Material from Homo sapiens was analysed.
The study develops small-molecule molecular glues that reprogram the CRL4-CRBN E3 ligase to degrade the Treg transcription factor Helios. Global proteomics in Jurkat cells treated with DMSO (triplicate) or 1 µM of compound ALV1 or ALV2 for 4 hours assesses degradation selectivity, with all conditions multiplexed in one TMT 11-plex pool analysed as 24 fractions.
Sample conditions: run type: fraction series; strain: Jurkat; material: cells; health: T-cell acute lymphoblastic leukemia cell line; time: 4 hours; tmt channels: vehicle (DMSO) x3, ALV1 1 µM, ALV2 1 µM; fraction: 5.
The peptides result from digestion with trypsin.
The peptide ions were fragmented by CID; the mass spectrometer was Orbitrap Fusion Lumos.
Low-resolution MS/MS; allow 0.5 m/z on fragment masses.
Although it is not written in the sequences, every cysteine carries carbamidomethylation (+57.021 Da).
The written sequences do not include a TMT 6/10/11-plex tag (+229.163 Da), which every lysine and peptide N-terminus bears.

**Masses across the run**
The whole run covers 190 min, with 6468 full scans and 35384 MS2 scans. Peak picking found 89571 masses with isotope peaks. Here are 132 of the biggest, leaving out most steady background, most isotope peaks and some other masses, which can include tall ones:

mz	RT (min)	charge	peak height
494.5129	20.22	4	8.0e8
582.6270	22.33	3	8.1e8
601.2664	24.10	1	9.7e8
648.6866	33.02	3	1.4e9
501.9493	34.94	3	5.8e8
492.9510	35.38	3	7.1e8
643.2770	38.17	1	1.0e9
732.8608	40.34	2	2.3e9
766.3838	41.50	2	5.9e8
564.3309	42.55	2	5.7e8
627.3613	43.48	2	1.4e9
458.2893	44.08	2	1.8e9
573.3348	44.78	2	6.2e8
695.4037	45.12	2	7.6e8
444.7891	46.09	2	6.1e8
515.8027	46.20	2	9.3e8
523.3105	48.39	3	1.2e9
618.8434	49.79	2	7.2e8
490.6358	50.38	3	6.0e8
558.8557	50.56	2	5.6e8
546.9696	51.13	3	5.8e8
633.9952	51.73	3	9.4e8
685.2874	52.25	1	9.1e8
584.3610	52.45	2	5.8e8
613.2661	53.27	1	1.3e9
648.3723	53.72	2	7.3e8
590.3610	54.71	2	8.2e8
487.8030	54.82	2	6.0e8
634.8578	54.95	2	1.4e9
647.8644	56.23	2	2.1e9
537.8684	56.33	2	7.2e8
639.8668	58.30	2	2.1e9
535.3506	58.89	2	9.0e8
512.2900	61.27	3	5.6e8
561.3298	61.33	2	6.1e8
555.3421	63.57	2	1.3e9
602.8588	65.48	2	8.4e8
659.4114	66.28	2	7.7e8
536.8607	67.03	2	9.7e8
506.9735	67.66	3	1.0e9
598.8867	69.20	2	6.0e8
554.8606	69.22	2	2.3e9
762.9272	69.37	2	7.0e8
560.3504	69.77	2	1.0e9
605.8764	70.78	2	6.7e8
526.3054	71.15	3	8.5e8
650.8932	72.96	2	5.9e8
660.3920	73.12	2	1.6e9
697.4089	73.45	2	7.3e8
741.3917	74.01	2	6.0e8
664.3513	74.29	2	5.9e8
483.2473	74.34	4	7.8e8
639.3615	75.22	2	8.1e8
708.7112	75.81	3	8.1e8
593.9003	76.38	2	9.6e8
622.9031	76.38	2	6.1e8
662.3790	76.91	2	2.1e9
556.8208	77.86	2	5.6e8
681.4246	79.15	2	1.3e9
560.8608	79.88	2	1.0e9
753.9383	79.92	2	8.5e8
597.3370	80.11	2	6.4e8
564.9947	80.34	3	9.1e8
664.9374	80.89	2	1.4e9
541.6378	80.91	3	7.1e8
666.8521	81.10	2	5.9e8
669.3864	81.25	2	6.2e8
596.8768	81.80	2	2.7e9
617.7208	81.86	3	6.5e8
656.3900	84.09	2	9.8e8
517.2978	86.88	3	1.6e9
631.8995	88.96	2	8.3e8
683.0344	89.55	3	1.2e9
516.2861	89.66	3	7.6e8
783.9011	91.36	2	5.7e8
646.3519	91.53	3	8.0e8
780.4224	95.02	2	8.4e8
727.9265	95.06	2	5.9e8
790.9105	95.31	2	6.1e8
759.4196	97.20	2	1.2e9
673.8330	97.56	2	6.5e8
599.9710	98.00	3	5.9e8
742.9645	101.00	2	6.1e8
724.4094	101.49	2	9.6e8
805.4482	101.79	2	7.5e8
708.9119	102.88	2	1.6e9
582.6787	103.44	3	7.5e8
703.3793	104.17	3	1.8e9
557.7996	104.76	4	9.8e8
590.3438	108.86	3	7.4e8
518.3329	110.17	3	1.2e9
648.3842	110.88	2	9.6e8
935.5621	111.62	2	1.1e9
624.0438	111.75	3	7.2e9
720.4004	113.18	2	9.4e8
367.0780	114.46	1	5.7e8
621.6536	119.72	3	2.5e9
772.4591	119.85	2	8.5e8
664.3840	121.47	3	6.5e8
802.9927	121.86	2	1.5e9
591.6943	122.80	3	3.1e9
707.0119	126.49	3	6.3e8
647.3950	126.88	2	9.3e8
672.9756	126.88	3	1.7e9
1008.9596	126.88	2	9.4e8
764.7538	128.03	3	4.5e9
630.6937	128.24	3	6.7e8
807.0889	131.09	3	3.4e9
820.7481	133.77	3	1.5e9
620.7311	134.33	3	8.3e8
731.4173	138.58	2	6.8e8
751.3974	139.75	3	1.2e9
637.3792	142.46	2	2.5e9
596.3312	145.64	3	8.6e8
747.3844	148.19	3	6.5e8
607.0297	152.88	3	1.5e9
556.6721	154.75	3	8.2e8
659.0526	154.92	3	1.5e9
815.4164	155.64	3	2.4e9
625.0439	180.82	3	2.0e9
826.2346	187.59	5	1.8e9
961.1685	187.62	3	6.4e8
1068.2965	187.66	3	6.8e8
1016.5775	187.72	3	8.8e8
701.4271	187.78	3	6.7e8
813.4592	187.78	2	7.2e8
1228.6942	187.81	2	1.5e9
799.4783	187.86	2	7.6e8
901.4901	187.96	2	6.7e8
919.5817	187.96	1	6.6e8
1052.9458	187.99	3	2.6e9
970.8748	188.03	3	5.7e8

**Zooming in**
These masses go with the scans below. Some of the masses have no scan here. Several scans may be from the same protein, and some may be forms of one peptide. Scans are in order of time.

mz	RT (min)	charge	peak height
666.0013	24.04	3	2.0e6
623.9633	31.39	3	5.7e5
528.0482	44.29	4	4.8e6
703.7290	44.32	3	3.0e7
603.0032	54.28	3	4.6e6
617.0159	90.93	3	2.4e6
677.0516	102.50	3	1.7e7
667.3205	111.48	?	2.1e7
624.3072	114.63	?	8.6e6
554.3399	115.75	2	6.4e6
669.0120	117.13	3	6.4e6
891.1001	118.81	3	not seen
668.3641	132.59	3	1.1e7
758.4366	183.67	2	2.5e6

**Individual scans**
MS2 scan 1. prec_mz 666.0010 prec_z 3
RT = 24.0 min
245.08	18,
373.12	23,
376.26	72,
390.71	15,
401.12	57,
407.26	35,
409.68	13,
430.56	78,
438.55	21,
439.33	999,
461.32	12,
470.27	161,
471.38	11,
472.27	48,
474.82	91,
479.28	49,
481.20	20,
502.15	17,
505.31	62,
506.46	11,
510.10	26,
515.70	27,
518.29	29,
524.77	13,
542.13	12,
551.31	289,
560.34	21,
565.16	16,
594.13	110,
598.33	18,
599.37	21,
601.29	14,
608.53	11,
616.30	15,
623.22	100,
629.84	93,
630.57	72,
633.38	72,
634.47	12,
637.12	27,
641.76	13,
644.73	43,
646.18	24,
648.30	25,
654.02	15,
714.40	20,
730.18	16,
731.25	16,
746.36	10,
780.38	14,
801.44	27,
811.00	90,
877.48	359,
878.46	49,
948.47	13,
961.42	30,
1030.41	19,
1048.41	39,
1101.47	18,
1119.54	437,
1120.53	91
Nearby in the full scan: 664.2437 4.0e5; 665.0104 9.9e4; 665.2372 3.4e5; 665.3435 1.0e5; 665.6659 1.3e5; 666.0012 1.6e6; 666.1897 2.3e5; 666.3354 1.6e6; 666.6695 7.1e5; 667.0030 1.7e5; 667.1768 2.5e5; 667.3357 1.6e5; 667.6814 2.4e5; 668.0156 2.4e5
Interpretation: QLQDSCSAPM[+15.9949]QEK
Conf.: almost certain, 99%
Protein: Protein cramped-like (CRAMP1, Q96RY5)
Peak annotations: [(376.26, "y1"), (439.33, "y5++"), (472.27, "b6-H2O++"), (474.82, "y6++"), (505.31, "y2"), (506.46, "y2 isotope"), (515.70, "b7-H2O++"), (518.29, "y7++"), (551.31, "b8-H2O++"), (560.34, "b8++"), (599.37, "b3"), (633.38, "y3"), (634.47, "y3 isotope"), (714.40, "b4"), (801.44, "b5"), (811.00, "b12++ or y12-H2O++"), (877.48, "y5"), (878.46, "y5 isotope"), (948.47, "y6"), (961.42, "b6"), (1048.41, "b7"), (1119.54, "b8"), (1120.53, "b8 isotope")]

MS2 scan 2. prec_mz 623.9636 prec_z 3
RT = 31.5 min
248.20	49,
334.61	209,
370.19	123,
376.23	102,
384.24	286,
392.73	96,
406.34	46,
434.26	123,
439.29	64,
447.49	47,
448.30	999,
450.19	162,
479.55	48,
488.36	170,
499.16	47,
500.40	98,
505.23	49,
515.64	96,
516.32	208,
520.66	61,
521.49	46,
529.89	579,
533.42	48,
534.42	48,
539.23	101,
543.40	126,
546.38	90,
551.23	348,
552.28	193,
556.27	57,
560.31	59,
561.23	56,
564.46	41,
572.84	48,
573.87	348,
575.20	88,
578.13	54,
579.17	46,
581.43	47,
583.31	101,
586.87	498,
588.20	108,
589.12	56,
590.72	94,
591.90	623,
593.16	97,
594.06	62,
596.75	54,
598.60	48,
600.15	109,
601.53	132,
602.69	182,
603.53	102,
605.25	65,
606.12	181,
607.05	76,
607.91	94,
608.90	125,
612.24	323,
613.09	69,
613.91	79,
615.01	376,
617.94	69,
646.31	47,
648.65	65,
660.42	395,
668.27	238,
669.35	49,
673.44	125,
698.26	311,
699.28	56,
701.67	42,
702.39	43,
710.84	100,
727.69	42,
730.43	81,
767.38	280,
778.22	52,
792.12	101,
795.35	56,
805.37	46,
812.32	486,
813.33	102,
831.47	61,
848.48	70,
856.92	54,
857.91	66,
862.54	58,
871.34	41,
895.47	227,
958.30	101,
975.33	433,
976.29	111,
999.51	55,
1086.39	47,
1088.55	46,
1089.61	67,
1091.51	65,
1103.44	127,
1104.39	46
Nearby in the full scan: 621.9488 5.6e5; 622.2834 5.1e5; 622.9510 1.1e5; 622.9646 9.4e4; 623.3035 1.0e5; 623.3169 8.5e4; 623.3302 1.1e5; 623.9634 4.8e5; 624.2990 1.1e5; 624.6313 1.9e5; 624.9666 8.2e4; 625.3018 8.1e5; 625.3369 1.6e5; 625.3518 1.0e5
Interpretation: HTAEVQYNFTCDR
Conf.: almost certain, 99%
Protein: Zinc finger protein 653 (ZNF653, Q96CK0)
Peak annotations: [(334.61, "b4++"), (384.24, "b5++"), (448.30, "b6++"), (450.19, "y3"), (488.36, "y7++"), (529.89, "b7++"), (539.23, "b3"), (543.40, "y8-H2O++"), (551.23, "y4"), (586.87, "b8++"), (660.42, "b9++"), (668.27, "b4"), (669.35, "b4 isotope"), (698.26, "y5"), (699.28, "y5 isotope"), (710.84, "b10++"), (767.38, "b5"), (812.32, "y6"), (813.33, "y6 isotope"), (848.48, "b12++"), (895.47, "b6"), (975.33, "y7"), (976.29, "y7 isotope"), (1103.44, "y8"), (1104.39, "y8 isotope")]

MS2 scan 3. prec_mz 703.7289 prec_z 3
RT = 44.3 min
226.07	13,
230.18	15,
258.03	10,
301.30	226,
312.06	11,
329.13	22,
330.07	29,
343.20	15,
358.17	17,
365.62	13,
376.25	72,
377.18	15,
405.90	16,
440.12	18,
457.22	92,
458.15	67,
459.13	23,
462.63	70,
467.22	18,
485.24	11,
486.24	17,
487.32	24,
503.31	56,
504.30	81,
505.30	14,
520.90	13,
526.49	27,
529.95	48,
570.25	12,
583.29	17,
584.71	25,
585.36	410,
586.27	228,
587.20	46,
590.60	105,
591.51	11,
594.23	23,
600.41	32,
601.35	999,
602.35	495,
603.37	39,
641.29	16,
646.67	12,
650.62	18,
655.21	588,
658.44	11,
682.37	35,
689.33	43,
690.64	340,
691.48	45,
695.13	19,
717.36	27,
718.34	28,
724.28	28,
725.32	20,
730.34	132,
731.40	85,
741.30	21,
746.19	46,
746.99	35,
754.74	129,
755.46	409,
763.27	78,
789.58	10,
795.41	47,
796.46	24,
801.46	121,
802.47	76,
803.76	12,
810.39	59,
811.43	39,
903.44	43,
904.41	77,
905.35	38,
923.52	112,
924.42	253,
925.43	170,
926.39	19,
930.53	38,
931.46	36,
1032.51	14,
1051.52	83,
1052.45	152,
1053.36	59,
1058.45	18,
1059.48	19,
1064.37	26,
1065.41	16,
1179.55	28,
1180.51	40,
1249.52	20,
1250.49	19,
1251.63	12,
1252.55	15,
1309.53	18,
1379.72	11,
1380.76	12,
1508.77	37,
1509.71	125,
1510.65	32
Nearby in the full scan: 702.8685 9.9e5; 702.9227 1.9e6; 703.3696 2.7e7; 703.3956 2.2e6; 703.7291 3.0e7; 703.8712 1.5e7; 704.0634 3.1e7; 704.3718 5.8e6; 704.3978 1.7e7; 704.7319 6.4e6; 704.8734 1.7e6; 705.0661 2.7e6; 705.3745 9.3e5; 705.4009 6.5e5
Interpretation: QVQPQLQQEAEPQK
Conf.: almost certain, 99%
Protein: Cip1-interacting zinc finger protein (CIZ1, Q9ULV3)
Peak annotations: [(301.30, "y3++"), (376.25, "y1"), (377.18, "y1 isotope"), (457.22, "b2"), (487.32, "y2-NH3"), (504.30, "y2"), (505.30, "y2 isotope"), (526.49, "b7++"), (529.95, "y7++"), (585.36, "b3"), (590.60, "b8++"), (601.35, "y3"), (602.35, "y3 isotope"), (655.21, "b9++"), (682.37, "b4"), (690.64, "b10++"), (730.34, "y4"), (754.74, "b11++"), (801.46, "y5"), (802.47, "y5 isotope"), (810.39, "b5"), (811.43, "b5 isotope"), (923.52, "b6"), (930.53, "y6"), (1051.52, "b7"), (1179.55, "b8"), (1379.72, "b10"), (1380.76, "b10 isotope"), (1508.77, "b11")]

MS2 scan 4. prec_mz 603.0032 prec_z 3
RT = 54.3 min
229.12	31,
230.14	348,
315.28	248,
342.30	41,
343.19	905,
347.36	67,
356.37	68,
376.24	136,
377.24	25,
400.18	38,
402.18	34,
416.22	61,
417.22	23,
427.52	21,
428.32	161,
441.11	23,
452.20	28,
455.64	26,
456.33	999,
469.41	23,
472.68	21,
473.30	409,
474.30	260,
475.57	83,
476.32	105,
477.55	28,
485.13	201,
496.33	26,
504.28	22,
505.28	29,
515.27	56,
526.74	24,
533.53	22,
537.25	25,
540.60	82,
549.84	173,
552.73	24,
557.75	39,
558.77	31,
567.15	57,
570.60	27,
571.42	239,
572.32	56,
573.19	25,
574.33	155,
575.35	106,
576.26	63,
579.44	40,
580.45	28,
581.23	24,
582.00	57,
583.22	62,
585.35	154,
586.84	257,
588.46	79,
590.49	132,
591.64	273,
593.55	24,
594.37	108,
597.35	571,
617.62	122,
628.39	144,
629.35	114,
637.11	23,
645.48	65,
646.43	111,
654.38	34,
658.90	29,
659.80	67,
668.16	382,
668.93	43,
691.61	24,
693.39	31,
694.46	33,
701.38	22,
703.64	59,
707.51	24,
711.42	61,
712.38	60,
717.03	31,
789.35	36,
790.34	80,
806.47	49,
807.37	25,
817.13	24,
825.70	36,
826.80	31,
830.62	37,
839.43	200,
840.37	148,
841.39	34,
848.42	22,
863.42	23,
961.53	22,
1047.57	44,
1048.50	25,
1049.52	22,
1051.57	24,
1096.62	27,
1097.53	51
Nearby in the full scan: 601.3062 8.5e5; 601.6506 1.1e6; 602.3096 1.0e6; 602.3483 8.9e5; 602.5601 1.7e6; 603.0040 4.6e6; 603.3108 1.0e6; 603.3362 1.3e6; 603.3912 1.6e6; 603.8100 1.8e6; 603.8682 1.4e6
Interpretation: GDILPNPCHTPK
Conf.: almost certain, 99%
Protein: Protein phosphatase Slingshot homolog 2 (SSH2, Q76I76)
Peak annotations: [(376.24, "y1"), (377.24, "y1 isotope"), (402.18, "b2"), (473.30, "y2"), (485.13, "y6++"), (515.27, "b3"), (574.33, "y3"), (590.49, "y8++"), (597.35, "precursor-H2O+++"), (617.62, "b9++"), (628.39, "b4"), (668.16, "b10++"), (693.39, "y4-H2O"), (711.42, "y4"), (839.43, "b6"), (1096.62, "b8")]

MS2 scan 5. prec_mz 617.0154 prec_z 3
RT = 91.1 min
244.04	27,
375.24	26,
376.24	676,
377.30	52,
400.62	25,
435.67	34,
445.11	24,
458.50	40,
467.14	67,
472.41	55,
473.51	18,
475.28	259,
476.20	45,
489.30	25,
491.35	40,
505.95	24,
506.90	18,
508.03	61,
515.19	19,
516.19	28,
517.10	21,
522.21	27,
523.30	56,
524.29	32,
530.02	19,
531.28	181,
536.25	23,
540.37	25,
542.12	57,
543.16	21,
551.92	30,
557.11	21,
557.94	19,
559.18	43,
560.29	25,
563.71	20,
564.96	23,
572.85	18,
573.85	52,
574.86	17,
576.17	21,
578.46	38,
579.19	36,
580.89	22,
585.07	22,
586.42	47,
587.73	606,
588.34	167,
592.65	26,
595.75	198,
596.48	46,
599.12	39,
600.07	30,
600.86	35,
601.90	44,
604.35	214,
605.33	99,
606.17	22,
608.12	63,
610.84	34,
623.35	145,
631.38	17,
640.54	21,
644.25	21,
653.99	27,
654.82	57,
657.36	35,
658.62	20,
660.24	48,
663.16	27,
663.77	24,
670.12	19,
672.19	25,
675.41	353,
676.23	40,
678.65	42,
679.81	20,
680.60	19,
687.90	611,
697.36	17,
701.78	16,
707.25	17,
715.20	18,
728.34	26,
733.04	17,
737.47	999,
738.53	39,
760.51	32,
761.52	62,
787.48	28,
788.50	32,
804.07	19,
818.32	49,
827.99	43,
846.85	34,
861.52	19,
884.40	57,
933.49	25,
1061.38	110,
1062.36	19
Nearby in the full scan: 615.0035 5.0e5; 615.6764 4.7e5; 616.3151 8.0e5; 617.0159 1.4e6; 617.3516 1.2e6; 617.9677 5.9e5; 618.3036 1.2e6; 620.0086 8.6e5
Interpretation: DITTSADQIAEVK
Conf.: almost certain, 99%
Protein: Protein phosphatase Slingshot homolog 2 (SSH2, Q76I76)
Peak annotations: [(376.24, "y1"), (377.30, "y1 isotope"), (475.28, "y2"), (476.20, "y2 isotope"), (531.28, "a3 or b8++"), (587.73, "b9++"), (595.75, "y9++"), (604.35, "y3"), (605.33, "y3 isotope"), (623.35, "b10++"), (657.36, "y4-H2O"), (660.24, "b4"), (675.41, "y4"), (676.23, "y4 isotope"), (687.90, "b11++"), (737.47, "b12++"), (788.50, "y5"), (818.32, "b6"), (933.49, "b7"), (1061.38, "b8"), (1062.36, "b8 isotope")]

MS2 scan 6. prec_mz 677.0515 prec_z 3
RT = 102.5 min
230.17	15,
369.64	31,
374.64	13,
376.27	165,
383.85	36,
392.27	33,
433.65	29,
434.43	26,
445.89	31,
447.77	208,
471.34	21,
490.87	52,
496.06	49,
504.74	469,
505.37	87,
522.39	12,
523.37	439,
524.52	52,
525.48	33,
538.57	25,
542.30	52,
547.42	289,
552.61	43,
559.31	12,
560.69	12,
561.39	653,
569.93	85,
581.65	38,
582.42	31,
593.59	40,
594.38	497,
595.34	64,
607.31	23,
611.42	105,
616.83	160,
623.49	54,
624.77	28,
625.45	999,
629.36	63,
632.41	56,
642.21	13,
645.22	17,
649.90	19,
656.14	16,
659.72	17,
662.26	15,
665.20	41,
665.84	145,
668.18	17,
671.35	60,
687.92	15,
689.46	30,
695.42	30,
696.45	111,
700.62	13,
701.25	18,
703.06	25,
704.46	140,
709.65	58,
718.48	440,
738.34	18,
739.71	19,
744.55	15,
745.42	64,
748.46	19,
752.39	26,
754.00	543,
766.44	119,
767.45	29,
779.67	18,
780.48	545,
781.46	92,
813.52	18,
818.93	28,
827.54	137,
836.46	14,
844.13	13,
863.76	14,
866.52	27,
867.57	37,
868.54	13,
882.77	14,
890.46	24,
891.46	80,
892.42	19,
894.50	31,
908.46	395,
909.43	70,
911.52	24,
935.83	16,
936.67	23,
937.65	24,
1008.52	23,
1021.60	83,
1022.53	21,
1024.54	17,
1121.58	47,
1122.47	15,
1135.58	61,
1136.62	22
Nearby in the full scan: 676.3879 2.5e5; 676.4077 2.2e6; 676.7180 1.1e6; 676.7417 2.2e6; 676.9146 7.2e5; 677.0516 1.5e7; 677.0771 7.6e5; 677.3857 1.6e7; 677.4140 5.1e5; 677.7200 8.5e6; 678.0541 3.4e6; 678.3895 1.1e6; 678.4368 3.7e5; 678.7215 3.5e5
Interpretation: QLASHQNIQWAFK
Conf.: almost certain, 99%
Protein: Ubiquitin carboxyl-terminal hydrolase 34 (USP34, Q70CQ2)
Peak annotations: [(376.27, "y1"), (447.77, "b6++"), (471.34, "b2"), (504.74, "b7++"), (523.37, "y2"), (524.52, "y2 isotope"), (542.30, "b3"), (561.39, "b8++"), (594.38, "y3"), (595.34, "y3 isotope"), (611.42, "b4-H2O"), (616.83, "b9-NH3++ or b9-H2O++"), (625.45, "b9++"), (629.36, "b4"), (632.41, "y8++"), (718.48, "b10++"), (754.00, "b11++"), (766.44, "b5"), (767.45, "b5 isotope"), (780.48, "y4"), (781.46, "y4 isotope"), (827.54, "b12++ or y12-H2O++"), (890.46, "y5-H2O"), (891.46, "y5-NH3"), (892.42, "y5-NH3 isotope"), (894.50, "b6"), (908.46, "y5"), (909.43, "y5 isotope"), (1008.52, "b7"), (1021.60, "y6"), (1022.53, "y6 isotope"), (1121.58, "b8"), (1122.47, "b8 isotope"), (1135.58, "y7"), (1136.62, "y7 isotope")]

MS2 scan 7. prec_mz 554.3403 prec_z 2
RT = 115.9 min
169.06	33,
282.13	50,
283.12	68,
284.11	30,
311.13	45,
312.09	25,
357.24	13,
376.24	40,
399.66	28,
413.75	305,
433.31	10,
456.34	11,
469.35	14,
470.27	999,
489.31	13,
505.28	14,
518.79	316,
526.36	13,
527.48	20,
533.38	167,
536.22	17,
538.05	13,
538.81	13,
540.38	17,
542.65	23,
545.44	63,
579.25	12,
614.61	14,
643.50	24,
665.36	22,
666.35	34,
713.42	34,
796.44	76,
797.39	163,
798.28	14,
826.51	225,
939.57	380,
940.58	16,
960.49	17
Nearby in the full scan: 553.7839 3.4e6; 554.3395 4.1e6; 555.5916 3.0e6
Interpretation: YILNVTR
Conf.: about even, 60%
Protein: Protein phosphatase Slingshot homolog 2 (SSH2, Q76I76) (or a close relative), if the peptide is right
Peak annotations: [(545.44, "precursor-H2O++")]

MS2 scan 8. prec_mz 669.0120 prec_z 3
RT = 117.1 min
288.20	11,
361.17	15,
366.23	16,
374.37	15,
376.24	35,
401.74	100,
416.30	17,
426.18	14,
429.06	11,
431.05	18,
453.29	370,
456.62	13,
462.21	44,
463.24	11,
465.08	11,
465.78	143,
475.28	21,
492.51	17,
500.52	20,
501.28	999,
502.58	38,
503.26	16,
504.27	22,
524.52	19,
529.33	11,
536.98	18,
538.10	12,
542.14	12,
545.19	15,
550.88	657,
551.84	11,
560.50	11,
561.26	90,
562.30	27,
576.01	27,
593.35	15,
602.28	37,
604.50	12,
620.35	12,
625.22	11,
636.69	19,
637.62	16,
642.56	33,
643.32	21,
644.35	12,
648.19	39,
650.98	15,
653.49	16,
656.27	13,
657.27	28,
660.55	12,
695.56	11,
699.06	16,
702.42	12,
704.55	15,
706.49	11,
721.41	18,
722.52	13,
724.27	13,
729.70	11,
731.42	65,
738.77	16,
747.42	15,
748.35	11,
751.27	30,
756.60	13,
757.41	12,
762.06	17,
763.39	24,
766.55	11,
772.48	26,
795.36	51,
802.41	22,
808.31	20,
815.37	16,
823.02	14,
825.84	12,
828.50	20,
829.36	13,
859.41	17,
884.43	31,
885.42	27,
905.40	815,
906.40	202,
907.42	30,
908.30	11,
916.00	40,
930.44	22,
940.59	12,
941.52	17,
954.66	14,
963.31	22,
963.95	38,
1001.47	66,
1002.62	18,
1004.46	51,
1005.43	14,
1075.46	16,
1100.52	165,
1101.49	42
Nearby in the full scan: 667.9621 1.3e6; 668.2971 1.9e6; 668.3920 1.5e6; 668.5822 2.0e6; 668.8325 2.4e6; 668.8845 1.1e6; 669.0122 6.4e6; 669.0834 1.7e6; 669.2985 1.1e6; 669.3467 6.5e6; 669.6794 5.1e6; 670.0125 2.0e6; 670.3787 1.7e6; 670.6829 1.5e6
Interpretation: CVIEAQAVPCSVTWR
Conf.: almost certain, 99%
Protein: Structure-specific endonuclease subunit EME1 (EME1, Q96AY2)
Peak annotations: [(401.74, "b5++"), (453.29, "y7++"), (462.21, "y3"), (463.24, "y3 isotope"), (465.78, "b6++"), (501.28, "b7++"), (550.88, "b8++"), (561.26, "y4"), (562.30, "y4 isotope"), (648.19, "y5"), (731.42, "b4"), (763.39, "b12-H2O++"), (772.48, "b12++"), (802.41, "b5"), (905.40, "y7"), (906.40, "y7 isotope"), (916.00, "b14++"), (930.44, "b6"), (1001.47, "b7"), (1002.62, "b7 isotope"), (1004.46, "y8"), (1005.43, "y8 isotope"), (1100.52, "b8"), (1101.49, "b8 isotope")]

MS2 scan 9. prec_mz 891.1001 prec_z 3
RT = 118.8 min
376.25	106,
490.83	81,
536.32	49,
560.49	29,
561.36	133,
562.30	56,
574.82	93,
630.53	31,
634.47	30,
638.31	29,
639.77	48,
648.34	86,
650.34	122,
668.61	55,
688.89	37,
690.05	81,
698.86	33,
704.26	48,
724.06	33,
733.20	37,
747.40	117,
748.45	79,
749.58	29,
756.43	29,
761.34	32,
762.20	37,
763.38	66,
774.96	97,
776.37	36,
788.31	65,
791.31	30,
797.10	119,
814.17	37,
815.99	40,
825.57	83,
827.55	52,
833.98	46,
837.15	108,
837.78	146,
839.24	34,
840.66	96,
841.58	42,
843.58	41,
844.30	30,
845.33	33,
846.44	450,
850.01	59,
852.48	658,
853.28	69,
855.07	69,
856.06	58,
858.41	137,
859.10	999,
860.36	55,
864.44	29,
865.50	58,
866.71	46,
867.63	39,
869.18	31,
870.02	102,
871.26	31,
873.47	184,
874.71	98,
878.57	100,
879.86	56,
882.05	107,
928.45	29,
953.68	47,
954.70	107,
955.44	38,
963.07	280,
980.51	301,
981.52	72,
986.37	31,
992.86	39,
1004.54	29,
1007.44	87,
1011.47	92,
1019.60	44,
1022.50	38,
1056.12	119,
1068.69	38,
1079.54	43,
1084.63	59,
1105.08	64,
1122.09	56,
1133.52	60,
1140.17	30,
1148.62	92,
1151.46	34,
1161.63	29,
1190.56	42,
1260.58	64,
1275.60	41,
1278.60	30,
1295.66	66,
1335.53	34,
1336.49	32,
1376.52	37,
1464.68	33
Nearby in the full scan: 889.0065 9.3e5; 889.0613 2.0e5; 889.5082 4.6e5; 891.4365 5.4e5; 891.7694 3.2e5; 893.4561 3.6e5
Interpretation: AHSLGGLDPAFTS[+79.9663]TEDLNCK
Conf.: more likely than not, 75%
Competing matches: AHSLGGLDPAFTST[+79.9663]EDLNCK, less likely, 20%
These differ only in where the modification sits.
Protein: Signal-induced proliferation-associated 1-like protein 3 (SIPA1L3, O60292)
Peak annotations, taking the likeliest candidate: [(376.25, "y1"), (490.83, "b8++"), (536.32, "y2"), (574.82, "b10++"), (648.34, "b11++"), (650.34, "y3"), (690.05, "b12-H2O++"), (698.86, "b12++"), (763.38, "y4"), (846.44, "y12++"), (858.41, "precursor-H3PO4+++"), (865.50, "b7"), (878.57, "y5"), (980.51, "b8"), (981.52, "b8 isotope"), (1007.44, "y6"), (1011.47, "b17++"), (1019.60, "b18-H3PO4++"), (1148.62, "b10 or b19++"), (1275.60, "y8"), (1278.60, "y9-H3PO4"), (1295.66, "b11"), (1376.52, "y9")]

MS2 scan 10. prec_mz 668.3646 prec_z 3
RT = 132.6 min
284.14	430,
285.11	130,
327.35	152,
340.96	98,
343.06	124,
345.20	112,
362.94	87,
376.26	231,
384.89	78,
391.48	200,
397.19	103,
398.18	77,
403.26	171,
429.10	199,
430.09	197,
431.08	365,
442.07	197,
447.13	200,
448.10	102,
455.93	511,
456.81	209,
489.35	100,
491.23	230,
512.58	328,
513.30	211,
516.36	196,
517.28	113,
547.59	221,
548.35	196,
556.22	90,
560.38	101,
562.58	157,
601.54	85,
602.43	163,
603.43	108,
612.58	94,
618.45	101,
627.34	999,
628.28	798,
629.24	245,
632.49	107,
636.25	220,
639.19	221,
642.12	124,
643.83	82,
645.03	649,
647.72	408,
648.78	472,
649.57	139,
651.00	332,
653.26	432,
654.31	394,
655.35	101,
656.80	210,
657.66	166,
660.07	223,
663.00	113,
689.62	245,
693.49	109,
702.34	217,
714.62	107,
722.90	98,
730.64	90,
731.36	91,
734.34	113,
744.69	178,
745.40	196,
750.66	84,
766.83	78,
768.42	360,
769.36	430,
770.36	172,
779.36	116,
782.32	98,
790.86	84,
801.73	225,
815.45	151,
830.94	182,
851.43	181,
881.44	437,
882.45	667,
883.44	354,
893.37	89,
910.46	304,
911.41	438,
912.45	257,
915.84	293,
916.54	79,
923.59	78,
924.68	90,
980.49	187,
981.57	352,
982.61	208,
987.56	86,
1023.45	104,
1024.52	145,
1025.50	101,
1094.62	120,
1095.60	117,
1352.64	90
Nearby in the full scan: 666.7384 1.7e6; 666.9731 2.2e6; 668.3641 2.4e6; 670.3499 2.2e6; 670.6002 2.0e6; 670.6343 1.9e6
Interpretation: DPANPGELVLDHIVER
Conf.: almost certain, 99%
Protein: Structure-specific endonuclease subunit MUS81 (MUS81, Q96NY9)
Peak annotations: [(327.35, "y5++"), (345.20, "b1"), (384.89, "y6++"), (403.26, "y3"), (512.58, "b8++"), (513.30, "b3"), (516.36, "y4"), (618.45, "b10++"), (627.34, "b4"), (653.26, "y5"), (744.69, "b12++"), (768.42, "y6"), (881.44, "y7"), (910.46, "b7"), (980.49, "y8"), (1023.45, "b8")]

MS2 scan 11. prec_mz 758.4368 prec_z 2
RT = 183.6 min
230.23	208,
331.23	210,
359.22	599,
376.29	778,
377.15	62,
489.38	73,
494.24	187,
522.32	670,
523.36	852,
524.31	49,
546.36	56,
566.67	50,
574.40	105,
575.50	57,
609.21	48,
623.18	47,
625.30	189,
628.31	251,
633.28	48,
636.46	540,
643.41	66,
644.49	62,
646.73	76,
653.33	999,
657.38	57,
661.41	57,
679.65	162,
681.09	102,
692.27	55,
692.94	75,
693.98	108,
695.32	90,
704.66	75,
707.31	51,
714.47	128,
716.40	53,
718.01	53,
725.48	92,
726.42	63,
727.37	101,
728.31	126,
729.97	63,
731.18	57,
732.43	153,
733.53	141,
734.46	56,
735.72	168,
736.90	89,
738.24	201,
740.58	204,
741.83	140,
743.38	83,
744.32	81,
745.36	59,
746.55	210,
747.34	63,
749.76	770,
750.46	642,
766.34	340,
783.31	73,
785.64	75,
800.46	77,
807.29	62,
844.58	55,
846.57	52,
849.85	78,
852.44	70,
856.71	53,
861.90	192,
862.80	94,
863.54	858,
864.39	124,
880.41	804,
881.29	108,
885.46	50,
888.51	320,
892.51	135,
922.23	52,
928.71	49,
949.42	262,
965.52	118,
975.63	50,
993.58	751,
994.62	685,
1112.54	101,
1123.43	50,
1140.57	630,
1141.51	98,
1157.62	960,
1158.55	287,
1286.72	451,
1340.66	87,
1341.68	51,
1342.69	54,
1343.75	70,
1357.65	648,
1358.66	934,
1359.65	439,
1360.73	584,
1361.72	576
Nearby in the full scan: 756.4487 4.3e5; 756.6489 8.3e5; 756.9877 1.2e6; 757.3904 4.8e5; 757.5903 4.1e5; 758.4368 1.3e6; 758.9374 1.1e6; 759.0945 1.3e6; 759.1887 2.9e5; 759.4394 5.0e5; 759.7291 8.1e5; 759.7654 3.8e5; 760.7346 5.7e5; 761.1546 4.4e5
Interpretation: EYMLNLFK
Conf.: almost certain, 99%
Protein: Cell division cycle 7-related protein kinase (CDC7, O00311)
Peak annotations: [(331.23, "a1"), (359.22, "b1"), (376.29, "y1"), (377.15, "y1 isotope"), (494.24, "a2"), (522.32, "b2"), (523.36, "y2"), (524.31, "y2 isotope"), (625.30, "a3"), (636.46, "y3"), (653.33, "b3"), (732.43, "y4-H2O"), (749.76, "precursor-H2O++"), (750.46, "y4"), (766.34, "b4"), (846.57, "y5-NH3"), (852.44, "a5"), (863.54, "y5"), (864.39, "y5 isotope"), (880.41, "b5"), (881.29, "b5 isotope"), (965.52, "a6"), (975.63, "b6-H2O"), (993.58, "b6"), (994.62, "y6"), (1140.57, "b7"), (1141.51, "b7 isotope"), (1157.62, "y7"), (1158.55, "y7 isotope")]

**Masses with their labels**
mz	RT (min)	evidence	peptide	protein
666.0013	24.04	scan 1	QLQDSCSAPM[+15.9949]QEK	CRAMP1
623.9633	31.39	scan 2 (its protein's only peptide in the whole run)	HTAEVQYNFTCDR	ZNF653 (rests on one peptide)
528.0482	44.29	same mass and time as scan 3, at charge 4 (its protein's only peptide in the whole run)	QVQPQLQQEAEPQK	CIZ1 (rests on one peptide)
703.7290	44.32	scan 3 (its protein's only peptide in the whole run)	QVQPQLQQEAEPQK	CIZ1 (rests on one peptide)
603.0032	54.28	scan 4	GDILPNPCHTPK	SSH2
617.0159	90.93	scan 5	DITTSADQIAEVK	SSH2
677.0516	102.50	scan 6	QLASHQNIQWAFK	USP34
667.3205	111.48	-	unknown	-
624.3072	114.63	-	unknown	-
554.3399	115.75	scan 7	YILNVTR (uncertain)	SSH2 (or a close relative), if the peptide is right
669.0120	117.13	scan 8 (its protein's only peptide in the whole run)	CVIEAQAVPCSVTWR	EME1 (rests on one peptide)
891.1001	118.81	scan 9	AHSLGGLDPAFTS[+79.9663]TEDLNCK (site uncertain)	SIPA1L3
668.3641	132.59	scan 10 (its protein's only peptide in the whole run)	DPANPGELVLDHIVER	MUS81 (rests on one peptide)
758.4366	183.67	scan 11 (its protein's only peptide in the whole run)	EYMLNLFK	CDC7 (rests on one peptide)

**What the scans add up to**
- Scans 4 and 5: 2 peptides of Protein phosphatase Slingshot homolog 2 (SSH2, Q76I76). These scans cover residues 483-495 and 770-781 of its 1423 residues. Scan 7 may belong here too.